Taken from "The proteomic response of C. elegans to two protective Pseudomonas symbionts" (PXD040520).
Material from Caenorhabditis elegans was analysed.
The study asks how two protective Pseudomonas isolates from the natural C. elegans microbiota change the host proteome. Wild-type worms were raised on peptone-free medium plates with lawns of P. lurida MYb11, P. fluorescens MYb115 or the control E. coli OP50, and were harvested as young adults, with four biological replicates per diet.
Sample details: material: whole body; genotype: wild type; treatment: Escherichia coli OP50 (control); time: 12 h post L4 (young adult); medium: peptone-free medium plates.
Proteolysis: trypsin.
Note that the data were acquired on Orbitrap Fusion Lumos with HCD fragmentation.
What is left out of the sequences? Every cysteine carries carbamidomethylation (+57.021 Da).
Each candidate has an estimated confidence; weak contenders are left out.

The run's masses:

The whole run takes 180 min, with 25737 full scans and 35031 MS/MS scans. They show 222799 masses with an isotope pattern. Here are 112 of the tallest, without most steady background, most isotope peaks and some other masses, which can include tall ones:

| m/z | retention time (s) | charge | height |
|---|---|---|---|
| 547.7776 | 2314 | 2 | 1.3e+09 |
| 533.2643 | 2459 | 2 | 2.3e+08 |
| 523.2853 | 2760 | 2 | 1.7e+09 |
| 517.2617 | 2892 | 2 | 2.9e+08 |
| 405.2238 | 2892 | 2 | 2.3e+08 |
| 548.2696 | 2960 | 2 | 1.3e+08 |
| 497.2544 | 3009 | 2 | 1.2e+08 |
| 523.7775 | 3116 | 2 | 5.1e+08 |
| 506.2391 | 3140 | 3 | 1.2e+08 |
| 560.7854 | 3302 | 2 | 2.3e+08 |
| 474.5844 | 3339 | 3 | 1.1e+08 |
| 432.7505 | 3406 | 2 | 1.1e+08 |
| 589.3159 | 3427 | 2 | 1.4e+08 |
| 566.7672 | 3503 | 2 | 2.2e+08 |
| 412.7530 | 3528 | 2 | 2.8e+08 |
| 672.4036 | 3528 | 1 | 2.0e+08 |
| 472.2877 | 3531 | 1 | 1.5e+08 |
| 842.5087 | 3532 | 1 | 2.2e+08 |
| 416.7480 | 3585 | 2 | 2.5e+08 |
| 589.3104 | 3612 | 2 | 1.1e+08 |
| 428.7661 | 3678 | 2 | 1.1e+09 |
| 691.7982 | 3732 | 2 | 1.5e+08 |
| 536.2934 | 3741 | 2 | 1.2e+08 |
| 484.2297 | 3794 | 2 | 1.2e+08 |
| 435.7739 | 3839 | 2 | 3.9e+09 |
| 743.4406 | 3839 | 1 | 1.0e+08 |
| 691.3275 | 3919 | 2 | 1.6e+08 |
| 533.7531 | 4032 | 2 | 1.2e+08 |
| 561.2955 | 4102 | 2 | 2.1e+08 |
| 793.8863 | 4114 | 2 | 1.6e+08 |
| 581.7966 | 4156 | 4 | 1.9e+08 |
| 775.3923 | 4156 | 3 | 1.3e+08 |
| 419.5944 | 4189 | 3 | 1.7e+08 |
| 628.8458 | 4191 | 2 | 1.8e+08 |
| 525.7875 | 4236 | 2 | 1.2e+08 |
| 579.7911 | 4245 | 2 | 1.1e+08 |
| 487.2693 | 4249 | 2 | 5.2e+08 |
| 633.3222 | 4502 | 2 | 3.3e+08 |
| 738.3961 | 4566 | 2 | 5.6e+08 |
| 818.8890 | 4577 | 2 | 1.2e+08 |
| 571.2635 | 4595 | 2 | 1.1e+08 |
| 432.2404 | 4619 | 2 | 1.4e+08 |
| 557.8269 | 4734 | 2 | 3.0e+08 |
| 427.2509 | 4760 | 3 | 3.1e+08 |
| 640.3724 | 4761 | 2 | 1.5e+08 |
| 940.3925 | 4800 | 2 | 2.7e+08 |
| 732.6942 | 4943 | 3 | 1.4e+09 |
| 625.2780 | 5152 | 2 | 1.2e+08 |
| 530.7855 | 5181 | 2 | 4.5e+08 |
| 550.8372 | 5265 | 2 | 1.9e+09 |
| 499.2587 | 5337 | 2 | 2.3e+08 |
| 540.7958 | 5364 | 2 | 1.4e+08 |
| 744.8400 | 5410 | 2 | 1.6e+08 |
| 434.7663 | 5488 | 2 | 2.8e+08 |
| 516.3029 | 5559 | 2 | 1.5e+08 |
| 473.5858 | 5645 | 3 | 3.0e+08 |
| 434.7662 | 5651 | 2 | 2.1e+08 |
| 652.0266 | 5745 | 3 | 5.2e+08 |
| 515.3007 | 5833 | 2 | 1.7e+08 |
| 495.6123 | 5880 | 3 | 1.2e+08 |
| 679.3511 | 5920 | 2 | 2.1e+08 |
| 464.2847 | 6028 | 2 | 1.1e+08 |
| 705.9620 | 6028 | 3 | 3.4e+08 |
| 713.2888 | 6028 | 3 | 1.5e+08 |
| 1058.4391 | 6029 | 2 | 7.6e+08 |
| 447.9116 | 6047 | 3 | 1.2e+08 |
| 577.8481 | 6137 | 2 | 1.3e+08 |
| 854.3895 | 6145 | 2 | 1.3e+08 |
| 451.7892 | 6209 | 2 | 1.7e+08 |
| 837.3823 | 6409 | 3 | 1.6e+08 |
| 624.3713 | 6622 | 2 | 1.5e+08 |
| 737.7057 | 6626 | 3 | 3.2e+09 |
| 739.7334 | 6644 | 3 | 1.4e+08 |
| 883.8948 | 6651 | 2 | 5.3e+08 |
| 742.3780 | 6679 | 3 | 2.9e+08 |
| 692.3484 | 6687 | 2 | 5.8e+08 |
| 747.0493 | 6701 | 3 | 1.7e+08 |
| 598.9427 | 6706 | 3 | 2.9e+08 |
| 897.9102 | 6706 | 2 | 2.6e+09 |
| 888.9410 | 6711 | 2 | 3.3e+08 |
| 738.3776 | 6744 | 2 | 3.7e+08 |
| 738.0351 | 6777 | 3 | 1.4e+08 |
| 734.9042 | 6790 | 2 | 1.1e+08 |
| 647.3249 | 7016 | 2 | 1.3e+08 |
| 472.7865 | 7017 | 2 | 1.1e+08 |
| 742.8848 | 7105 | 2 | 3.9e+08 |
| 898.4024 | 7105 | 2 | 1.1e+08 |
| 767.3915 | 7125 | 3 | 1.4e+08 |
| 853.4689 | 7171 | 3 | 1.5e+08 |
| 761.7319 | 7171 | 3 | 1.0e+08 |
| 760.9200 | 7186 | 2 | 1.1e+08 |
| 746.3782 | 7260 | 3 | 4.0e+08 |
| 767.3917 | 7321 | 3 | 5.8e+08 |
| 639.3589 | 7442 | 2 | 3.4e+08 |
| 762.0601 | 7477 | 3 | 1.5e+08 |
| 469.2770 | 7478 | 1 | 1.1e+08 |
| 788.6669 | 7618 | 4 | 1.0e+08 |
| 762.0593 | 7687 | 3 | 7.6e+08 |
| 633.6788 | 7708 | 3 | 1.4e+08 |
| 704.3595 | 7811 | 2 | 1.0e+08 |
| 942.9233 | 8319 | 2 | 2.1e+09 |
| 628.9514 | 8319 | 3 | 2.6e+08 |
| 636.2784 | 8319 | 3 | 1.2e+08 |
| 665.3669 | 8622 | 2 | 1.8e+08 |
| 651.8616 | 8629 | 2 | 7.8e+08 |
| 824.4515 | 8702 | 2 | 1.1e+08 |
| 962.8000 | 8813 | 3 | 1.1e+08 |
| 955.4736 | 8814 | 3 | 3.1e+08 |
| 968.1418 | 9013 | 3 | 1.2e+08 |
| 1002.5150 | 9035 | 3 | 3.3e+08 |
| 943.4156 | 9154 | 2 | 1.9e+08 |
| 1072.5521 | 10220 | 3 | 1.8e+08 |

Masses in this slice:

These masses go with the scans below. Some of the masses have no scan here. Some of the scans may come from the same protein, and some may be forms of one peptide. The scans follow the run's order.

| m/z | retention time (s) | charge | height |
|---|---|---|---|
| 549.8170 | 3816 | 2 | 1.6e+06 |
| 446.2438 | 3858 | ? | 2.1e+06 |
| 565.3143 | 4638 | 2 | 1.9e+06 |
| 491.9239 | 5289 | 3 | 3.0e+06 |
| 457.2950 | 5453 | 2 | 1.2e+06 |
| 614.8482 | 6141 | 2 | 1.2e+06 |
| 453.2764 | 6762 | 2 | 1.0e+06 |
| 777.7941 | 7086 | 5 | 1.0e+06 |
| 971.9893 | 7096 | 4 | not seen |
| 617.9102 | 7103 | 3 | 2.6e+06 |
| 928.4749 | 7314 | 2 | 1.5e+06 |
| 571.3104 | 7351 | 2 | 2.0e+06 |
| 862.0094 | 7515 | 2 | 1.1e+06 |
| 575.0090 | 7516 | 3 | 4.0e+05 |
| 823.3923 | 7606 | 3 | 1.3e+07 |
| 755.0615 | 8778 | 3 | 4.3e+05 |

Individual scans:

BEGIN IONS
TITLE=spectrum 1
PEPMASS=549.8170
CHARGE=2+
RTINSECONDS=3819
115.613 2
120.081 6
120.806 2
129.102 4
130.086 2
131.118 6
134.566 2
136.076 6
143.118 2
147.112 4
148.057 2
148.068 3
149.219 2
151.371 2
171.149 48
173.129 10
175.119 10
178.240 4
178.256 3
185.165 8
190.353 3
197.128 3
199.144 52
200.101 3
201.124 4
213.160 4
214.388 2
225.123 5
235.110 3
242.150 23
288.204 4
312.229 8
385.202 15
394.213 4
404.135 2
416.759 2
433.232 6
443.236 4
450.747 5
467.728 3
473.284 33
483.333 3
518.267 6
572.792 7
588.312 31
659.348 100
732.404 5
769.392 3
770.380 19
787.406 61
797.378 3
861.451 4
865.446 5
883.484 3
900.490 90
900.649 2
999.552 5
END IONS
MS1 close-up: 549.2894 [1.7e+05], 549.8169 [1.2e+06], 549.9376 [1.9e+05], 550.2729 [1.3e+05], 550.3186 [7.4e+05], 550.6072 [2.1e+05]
Candidate: VVLQADGQIR - 0.99
Protein: glutamate synthase (NADH) (CELE_W07E11.1, G5EF05)
Peak annotations: y6 659.348, y8 900.490, y7 787.406, b2 199.144, a2 171.149, y4 473.284, y5 588.312, int LQ 242.150, y7-NH3 770.380, y7-H2O++ 385.202, y1 175.119, int VL-CO 185.165, b3 312.229, y8++ 450.747, y9 999.552, int VL 213.160, y2 288.204, y7++ 394.213, y7-H2O 769.392

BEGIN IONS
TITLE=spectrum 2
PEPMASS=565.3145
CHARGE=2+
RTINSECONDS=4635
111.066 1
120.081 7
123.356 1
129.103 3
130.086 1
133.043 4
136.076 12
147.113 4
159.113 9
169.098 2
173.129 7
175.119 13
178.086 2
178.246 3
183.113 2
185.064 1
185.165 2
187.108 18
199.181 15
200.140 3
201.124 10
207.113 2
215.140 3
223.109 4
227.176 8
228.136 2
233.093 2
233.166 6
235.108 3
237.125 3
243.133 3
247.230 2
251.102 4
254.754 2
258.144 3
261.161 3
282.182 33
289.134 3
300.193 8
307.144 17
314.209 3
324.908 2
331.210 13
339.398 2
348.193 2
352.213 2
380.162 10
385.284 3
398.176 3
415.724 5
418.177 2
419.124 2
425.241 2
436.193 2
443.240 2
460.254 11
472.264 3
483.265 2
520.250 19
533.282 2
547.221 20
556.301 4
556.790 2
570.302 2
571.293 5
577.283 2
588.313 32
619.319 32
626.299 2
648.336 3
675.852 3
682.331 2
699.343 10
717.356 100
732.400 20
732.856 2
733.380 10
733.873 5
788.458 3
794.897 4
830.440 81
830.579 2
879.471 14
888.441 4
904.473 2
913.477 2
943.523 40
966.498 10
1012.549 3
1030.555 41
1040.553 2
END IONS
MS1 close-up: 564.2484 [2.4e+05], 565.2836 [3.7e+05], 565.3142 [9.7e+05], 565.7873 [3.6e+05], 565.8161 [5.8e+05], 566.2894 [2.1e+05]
Candidate: VSLLEQEGVR - 0.99
Protein: glutamate synthase (NADH) (CELE_W07E11.1, G5EF05)
Peak annotations: y6 717.356, y7 830.440, y9 1030.555, y8 943.523, b3-H2O 282.182, y5 588.313, b2 187.108, int LL-CO 199.181, y1 175.119, y3 331.210, y4 460.254, y6-H2O 699.343, int SL 201.124, a2 159.113, int LL 227.176, b3 300.193, int SL-CO 173.129, y7++ 415.724, int SLL 314.209, y9-H2O 1012.549, y8++ 472.264, int LE 243.133, int LE-CO 215.140, b2-H2O 169.098, y5-H2O 570.302, int SL-H2O 183.113

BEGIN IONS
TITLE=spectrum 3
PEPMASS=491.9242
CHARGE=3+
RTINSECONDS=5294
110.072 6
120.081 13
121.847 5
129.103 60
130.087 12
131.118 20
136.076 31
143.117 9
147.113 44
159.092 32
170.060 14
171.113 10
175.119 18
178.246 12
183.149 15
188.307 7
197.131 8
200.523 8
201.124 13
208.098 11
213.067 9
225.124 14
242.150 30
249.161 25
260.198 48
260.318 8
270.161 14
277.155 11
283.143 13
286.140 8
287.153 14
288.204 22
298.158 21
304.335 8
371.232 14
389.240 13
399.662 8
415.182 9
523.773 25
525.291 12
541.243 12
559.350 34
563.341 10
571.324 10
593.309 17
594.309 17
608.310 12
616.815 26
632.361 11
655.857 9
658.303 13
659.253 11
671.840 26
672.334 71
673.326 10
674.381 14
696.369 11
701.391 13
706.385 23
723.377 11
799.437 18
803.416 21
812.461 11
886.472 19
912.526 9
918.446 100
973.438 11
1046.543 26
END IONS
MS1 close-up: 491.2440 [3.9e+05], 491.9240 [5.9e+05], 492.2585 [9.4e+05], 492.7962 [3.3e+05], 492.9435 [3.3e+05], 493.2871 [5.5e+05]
Candidate: LQWKDEDGLEIK - 0.99
Protein: peptidylprolyl isomerase (fkb-5, Q95Q60)
Peak annotations: y8 918.446, y11-NH3++ 672.334, y1-H2O 129.103, y2 260.198, y1 147.113, y5 559.350, immonium W 159.092, b2 242.150, y9 1046.543, y10++ 616.815, y11-H2O++ 671.840, y9++ 523.773, y7 803.416, y3-H2O 371.232, y6 674.381, b2-NH3 225.124, y3 389.240, y1-NH3 130.087, y10-NH3++ 608.310, int GL 171.113, int GL-CO 143.117, int EDGL 415.182, int DGL 286.140

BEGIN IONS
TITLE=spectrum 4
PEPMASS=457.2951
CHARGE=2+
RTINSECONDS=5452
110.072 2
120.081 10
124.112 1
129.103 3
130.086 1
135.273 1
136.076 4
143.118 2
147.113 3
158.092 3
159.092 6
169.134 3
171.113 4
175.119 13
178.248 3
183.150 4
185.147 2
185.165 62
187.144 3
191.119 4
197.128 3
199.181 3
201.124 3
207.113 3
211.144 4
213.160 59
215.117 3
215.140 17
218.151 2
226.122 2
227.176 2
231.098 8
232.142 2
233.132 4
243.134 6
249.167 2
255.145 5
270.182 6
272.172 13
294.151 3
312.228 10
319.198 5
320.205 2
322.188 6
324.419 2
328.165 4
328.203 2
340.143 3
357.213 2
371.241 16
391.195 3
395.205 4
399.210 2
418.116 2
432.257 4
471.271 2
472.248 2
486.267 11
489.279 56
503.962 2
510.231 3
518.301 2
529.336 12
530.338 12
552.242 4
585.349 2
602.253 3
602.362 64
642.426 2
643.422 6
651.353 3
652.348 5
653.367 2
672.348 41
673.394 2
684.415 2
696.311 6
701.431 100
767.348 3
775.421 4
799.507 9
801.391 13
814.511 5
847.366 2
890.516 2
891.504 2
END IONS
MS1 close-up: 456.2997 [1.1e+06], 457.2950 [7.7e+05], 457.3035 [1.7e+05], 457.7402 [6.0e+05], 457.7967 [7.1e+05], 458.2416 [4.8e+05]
Candidate: VIVLGSIGR - 0.99
Protein: glutamate synthase (NADH) (CELE_W07E11.1, G5EF05)
Peak annotations: y7 701.431, y6 602.362, a2 185.165, b2 213.160, y5 489.279, y1 175.119, b3 312.228, int VLG 270.182, y8 814.511, y4 432.257, int LG 171.113, int SI 201.124, y2-NH3 215.117, y1-NH3 158.092, y5-H2O 471.271, int LG-CO 143.118, y5-NH3 472.248, int VLGS 357.213, y2 232.142
Further peaks fit a co-eluting peptide: LEWDVPR (2+, m/z 457.74): b2 243.134, y2 272.172, y3 371.241, y4 486.267, y5 672.348, y6 801.391

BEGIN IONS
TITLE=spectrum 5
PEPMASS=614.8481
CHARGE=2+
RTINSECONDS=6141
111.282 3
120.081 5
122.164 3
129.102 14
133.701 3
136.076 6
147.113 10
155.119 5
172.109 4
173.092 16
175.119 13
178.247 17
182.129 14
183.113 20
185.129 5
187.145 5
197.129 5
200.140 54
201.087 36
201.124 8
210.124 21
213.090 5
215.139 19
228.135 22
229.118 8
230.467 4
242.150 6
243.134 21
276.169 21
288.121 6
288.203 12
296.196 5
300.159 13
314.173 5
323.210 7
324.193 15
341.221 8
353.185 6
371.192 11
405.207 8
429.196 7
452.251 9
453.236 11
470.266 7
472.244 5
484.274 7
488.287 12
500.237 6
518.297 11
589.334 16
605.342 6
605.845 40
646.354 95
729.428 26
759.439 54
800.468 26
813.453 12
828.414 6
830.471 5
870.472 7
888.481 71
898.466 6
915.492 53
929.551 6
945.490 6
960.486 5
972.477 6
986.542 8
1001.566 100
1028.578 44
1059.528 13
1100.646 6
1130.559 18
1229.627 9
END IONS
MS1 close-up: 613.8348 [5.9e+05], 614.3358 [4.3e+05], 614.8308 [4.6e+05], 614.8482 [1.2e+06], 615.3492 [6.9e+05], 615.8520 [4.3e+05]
Candidate: QVIELGALETR - 0.99
Protein: glutamate synthase (NADH) (CELE_W07E11.1, G5EF05)
Peak annotations: y9 1001.566, y6 646.354, y8 888.481, a2 200.140, y7 759.439, prec-H2O++ 605.845, b2 228.135, int IE 243.134, b2-H2O 210.124, y2 276.169, int IE-CO 215.139, y5 589.334, b3-NH3 324.193, y1 175.119, int ELG 300.159, y4 518.297, int ELGA 371.192, b4-NH3 453.236, b4-H2O 452.251, b3 341.221, y3 405.207, b3-H2O 323.210, b4 470.266, y8-H2O 870.472, int LGA 242.150, y10 1100.646, int AL 185.129, int ALE 314.173

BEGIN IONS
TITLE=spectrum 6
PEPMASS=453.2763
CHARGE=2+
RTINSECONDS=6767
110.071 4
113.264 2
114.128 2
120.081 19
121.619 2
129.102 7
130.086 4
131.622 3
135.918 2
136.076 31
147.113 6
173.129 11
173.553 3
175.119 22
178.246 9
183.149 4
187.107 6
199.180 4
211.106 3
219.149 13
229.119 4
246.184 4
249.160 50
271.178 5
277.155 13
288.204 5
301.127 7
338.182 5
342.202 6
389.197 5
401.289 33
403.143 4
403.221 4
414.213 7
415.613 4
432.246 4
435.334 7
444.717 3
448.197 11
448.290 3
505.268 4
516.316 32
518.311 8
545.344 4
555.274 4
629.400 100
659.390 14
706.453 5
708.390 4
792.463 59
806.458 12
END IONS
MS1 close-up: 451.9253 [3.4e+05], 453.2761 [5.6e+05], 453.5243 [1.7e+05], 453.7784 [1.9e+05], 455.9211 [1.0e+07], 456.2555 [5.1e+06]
Candidate: IYLDLIR - 0.99
Protein: glutamate synthase (NADH) (CELE_W07E11.1, G5EF05)
Peak annotations: y5 629.400, y6 792.463, a2 249.160, y3 401.289, y4 516.316, immonium Y 136.076, y1 175.119, b2 277.155, int LDL 342.202, y2-NH3 271.178, y2 288.204, int LD 229.119, b4 505.268

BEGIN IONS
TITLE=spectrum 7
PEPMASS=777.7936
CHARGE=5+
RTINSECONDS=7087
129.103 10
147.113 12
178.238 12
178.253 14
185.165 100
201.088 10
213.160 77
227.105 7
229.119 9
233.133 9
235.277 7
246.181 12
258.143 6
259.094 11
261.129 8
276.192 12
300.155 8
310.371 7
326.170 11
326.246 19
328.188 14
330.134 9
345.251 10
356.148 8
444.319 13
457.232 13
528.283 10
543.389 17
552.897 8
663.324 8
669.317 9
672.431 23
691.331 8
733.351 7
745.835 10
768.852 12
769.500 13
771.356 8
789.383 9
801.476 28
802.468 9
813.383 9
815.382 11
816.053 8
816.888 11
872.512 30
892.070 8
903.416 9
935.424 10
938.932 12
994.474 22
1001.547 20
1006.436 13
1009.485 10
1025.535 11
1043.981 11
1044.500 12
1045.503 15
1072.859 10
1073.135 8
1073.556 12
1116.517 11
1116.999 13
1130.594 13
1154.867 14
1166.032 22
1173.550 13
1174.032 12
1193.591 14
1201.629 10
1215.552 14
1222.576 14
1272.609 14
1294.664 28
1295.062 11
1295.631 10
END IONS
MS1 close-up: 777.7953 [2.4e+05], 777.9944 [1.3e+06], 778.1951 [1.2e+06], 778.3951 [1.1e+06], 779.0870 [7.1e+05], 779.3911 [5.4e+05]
Candidate: IVIVDEPEVVHEAAPEEVHHAPEEVEEAEEVVVVK - 0.90
Protein: Secreted protein (CELE_F59B1.2, O61880)
Peak annotations: a2 185.165, b2 213.160, y8 872.512, y7 801.476, y6 672.431, y9 1001.547, b3 326.246, y5 543.389, int IVD 328.188, y4 444.319, int IVDE 457.232, y10 1130.594, y1 147.113, y2 246.181, int PEV 326.170, y3 345.251, y1-H2O 129.103, y29+++ 1072.859, int EPE 356.148

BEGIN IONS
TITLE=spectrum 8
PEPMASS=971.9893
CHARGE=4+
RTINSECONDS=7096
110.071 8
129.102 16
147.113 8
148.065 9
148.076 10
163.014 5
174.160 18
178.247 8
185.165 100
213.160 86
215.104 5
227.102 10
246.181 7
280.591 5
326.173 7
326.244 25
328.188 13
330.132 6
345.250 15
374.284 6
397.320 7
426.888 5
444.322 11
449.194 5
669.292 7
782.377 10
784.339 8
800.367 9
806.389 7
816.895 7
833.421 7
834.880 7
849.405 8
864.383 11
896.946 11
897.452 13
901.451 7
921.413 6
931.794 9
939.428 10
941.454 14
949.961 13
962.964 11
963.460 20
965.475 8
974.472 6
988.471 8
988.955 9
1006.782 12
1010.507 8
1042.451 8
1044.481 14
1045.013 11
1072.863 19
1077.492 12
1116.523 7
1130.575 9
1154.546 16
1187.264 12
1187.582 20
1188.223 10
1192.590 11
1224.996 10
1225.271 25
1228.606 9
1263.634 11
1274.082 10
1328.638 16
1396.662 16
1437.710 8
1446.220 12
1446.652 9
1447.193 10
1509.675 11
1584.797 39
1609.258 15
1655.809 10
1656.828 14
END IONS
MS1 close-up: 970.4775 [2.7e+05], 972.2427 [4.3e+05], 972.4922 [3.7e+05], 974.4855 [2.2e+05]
The same neutral mass as scan 7, in a different charge state and at about the same time. Shared peaks include that scan's b2, b3, y1, y2, y3, y4, y10 and y29+++.
Candidate: IVIVDEPEVVHEAAPEEVHHAPEEVEEAEEVVVVK - 0.99
Protein: Secreted protein (CELE_F59B1.2, O61880)
Peak annotations: a2 185.165, b2 213.160, y14 1584.797, b3 326.244, y29+++ 1072.863, y25++ 1396.662, y1-H2O 129.102, b24++ 1328.638, y3 345.250, int IVD 328.188, y16++ 13C 897.452, y32+++ 1187.264, y26++ 1446.220, y21++ 1192.590, y4 444.322, y16++ 896.946, y23++ 1263.634, y15 1655.809, int EP 227.102, y10 1130.575, y26-NH3++ 1437.710, y1 147.113, immonium H 110.071, y17++ 965.475, y2 246.181, int PEV 326.173, int EEA 330.132, int VD 215.104

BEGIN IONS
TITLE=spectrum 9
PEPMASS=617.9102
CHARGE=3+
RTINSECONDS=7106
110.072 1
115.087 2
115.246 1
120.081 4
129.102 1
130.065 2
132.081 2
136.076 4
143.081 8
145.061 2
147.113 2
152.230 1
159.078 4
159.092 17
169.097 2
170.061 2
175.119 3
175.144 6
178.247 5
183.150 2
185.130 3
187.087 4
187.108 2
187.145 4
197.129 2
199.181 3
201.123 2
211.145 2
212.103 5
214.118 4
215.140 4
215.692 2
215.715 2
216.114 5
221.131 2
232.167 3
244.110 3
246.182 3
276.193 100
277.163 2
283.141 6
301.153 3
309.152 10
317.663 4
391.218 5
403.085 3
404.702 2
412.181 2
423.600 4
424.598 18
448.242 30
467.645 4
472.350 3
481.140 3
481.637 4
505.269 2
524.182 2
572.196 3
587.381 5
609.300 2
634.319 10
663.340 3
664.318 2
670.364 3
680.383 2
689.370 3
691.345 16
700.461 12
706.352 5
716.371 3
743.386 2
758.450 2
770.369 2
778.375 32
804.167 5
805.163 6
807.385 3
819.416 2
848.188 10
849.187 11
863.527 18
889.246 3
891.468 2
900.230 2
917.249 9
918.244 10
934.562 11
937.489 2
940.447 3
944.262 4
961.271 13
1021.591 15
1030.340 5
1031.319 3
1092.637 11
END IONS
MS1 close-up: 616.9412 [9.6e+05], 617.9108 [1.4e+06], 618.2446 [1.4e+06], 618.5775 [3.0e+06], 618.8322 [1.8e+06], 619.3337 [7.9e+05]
Candidate: unassigned

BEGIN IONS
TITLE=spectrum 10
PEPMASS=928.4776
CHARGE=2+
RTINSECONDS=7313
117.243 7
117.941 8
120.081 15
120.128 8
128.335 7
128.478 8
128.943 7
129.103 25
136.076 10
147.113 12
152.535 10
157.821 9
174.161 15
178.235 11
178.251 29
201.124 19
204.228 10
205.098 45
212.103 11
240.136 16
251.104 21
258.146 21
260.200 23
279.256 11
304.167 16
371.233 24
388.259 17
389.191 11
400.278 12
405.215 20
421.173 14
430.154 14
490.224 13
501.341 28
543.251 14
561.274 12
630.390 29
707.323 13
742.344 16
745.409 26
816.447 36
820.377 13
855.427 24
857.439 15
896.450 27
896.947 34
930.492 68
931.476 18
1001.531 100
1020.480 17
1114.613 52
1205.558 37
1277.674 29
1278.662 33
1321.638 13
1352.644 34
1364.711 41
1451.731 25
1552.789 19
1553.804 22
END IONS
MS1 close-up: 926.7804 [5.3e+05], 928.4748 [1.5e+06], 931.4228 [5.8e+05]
Candidate: FGVTSSYLANADELQIK - 0.99
Protein: glutamate synthase (NADH) (CELE_W07E11.1, G5EF05)
Peak annotations: y9 1001.531, y8 930.492, y10 1114.613, b2 205.098, y12 1364.711, y7 816.447, y5 630.390, y11 1277.674, y4 501.341, y6 745.409, y13 1451.731, y1-H2O 129.103, b8 855.427, y3-NH3 371.233, y2 260.200, y14 13C 1553.804, int GVT 258.146, int SY 251.104, b4 405.215, int VT 201.124, y14 1552.789, y3 388.259, b7 742.344, int GVT-H2O 240.136, b3 304.167, immonium F 120.081, b6-H2O 561.274, y1 147.113, immonium Y 136.076

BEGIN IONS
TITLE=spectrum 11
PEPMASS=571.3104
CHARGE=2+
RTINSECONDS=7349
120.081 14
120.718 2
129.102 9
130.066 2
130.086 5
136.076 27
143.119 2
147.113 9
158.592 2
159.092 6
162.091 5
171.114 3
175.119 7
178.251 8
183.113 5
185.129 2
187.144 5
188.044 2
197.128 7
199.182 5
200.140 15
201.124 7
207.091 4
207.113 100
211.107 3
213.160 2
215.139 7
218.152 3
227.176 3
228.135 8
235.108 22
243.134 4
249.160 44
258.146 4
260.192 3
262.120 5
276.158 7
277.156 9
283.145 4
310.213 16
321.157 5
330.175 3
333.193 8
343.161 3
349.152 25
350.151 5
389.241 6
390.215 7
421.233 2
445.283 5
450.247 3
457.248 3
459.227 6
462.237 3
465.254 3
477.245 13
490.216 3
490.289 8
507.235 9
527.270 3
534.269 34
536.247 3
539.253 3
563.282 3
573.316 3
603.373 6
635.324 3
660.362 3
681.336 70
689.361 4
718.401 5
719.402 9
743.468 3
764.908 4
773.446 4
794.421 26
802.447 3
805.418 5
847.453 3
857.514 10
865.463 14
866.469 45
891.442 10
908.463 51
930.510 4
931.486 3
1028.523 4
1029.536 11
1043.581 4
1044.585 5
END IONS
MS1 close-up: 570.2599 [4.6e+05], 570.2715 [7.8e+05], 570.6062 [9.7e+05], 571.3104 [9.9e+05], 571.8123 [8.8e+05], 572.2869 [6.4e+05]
Candidate: LYFDITLEK - 0.99
Protein: peptidylprolyl isomerase (fkb-5, Q95Q60)
Peak annotations: b7 866.469, a2 249.160, immonium Y 136.076, y7 865.463, immonium F 120.081, b2 277.156, y1 147.113, y1-H2O 129.102, y4 490.289, y2 276.158, y3 389.241, y5 603.373, y6 718.401, y1-NH3 130.086, y2-H2O 258.146, y7-H2O 847.453, b4 539.253
Further peaks fit a co-eluting peptide: SFNIFGSGWK (2+, m/z 571.79): b2 235.108, y2 333.193, b3 349.152, y3 390.215, b4 462.237, y4 477.245, y5 534.269, y6 681.336, y7 794.421, y8 908.463

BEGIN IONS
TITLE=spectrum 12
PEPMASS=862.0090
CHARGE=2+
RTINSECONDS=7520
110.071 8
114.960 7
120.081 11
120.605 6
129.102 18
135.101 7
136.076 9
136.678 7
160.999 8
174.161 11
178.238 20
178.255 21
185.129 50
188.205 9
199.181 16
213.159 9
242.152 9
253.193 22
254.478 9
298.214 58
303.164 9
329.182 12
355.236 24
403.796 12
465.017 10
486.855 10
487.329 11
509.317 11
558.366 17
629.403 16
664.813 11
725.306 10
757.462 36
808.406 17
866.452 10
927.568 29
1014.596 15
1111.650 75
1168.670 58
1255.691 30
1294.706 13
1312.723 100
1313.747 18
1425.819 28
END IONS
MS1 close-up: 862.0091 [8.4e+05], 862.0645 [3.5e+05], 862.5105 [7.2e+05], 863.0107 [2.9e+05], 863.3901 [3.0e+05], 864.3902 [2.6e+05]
Candidate: IAIIGSGPSGLGAAAQLVK - 0.99
Protein: glutamate synthase (NADH) (CELE_W07E11.1, G5EF05)
Peak annotations: y15 1312.723, y12 1111.650, y13 1168.670, b3 298.214, b2 185.129, y8 757.462, y14 1255.691, y10 927.568, y16 1425.819, int AIIG 355.236, y1-H2O 129.102, y5 558.366, y6 629.403, y11 1014.596, y15-H2O 1294.706, y4 487.329, int QL 242.152, int LV 213.159

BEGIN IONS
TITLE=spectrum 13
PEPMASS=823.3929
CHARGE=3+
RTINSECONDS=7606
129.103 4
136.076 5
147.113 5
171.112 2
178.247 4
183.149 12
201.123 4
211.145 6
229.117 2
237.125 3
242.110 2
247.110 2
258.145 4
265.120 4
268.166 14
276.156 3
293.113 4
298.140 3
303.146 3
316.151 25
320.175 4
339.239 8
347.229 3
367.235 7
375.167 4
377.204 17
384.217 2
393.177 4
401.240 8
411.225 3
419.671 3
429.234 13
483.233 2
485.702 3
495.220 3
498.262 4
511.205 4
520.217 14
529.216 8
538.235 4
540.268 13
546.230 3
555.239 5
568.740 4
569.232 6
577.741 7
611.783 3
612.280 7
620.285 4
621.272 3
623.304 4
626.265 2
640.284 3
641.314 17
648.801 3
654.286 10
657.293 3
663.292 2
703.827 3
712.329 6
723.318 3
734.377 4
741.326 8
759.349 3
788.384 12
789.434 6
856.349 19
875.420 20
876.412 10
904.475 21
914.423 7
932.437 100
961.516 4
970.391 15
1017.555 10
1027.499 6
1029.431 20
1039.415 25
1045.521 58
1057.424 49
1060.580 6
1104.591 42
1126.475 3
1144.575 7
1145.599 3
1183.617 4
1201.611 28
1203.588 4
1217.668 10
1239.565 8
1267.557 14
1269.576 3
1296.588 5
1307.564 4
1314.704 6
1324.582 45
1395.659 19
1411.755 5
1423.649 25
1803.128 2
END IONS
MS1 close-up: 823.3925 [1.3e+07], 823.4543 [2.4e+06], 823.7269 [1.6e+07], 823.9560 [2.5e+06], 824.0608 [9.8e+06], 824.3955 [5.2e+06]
Candidate: unassigned

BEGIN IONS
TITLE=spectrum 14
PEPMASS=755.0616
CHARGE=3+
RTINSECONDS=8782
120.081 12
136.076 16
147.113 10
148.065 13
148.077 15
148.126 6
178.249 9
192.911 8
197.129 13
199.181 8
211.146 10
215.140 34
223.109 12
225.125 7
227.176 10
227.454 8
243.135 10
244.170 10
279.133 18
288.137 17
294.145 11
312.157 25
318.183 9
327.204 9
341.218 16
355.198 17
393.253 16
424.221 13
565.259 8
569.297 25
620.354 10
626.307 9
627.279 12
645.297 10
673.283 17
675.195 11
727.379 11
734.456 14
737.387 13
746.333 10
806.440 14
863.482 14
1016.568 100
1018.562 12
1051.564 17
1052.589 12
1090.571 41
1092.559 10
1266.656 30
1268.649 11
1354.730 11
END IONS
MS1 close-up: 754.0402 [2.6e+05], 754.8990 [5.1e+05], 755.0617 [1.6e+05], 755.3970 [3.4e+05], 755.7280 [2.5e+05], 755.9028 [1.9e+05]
Candidate: LINAATVDLDDASTEDLIFVK - 0.90
Protein: glutamate synthase (NADH) (CELE_W07E11.1, G5EF05)
Peak annotations: y9 1051.564, y3 393.253, b3 341.218, y6 734.456, y7 863.482, y3++ 197.129, immonium F 120.081, b2 227.176, y1 147.113, a2 199.181

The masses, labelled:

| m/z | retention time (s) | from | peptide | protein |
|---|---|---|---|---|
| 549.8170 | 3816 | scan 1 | VVLQADGQIR | glutamate synthase (NADH) (G5EF05) |
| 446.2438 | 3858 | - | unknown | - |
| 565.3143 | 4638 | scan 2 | VSLLEQEGVR | glutamate synthase (NADH) (G5EF05) |
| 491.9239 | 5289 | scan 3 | LQWKDEDGLEIK | fkb-5 |
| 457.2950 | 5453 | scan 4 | VIVLGSIGR | glutamate synthase (NADH) (G5EF05) |
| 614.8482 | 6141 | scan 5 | QVIELGALETR | glutamate synthase (NADH) (G5EF05) |
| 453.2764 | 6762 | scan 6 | IYLDLIR | glutamate synthase (NADH) (G5EF05) |
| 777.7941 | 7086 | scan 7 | IVIVDEPEVVHEAAPEEVHHAPEEVEEAEEVVVVK | Secreted protein (O61880) |
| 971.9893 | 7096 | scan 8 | IVIVDEPEVVHEAAPEEVHHAPEEVEEAEEVVVVK | Secreted protein (O61880) |
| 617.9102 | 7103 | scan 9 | unknown | - |
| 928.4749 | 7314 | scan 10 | FGVTSSYLANADELQIK | glutamate synthase (NADH) (G5EF05) |
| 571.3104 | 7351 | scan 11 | LYFDITLEK | fkb-5 |
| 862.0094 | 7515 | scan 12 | IAIIGSGPSGLGAAAQLVK | glutamate synthase (NADH) (G5EF05) |
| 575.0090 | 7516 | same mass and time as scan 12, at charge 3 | IAIIGSGPSGLGAAAQLVK | glutamate synthase (NADH) (G5EF05) |
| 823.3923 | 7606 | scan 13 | unknown | - |
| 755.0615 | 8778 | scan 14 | LINAATVDLDDASTEDLIFVK | glutamate synthase (NADH) (G5EF05) |

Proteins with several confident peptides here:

- Scans 1, 2, 4, 5, 6, 10, 12 and 14: 8 peptides of glutamate synthase (NADH) (CELE_W07E11.1, G5EF05). These scans cover residues 450-456, 974-990, 1124-1133, 1266-1276, 1438-1446, 1469-1489, 1817-1835 and 1871-1880 of its 2175 residues.
- Scans 3 and 11: 2 peptides of peptidylprolyl isomerase (fkb-5, Q95Q60). These scans cover residues 58-69 and 285-293 of its 300 residues.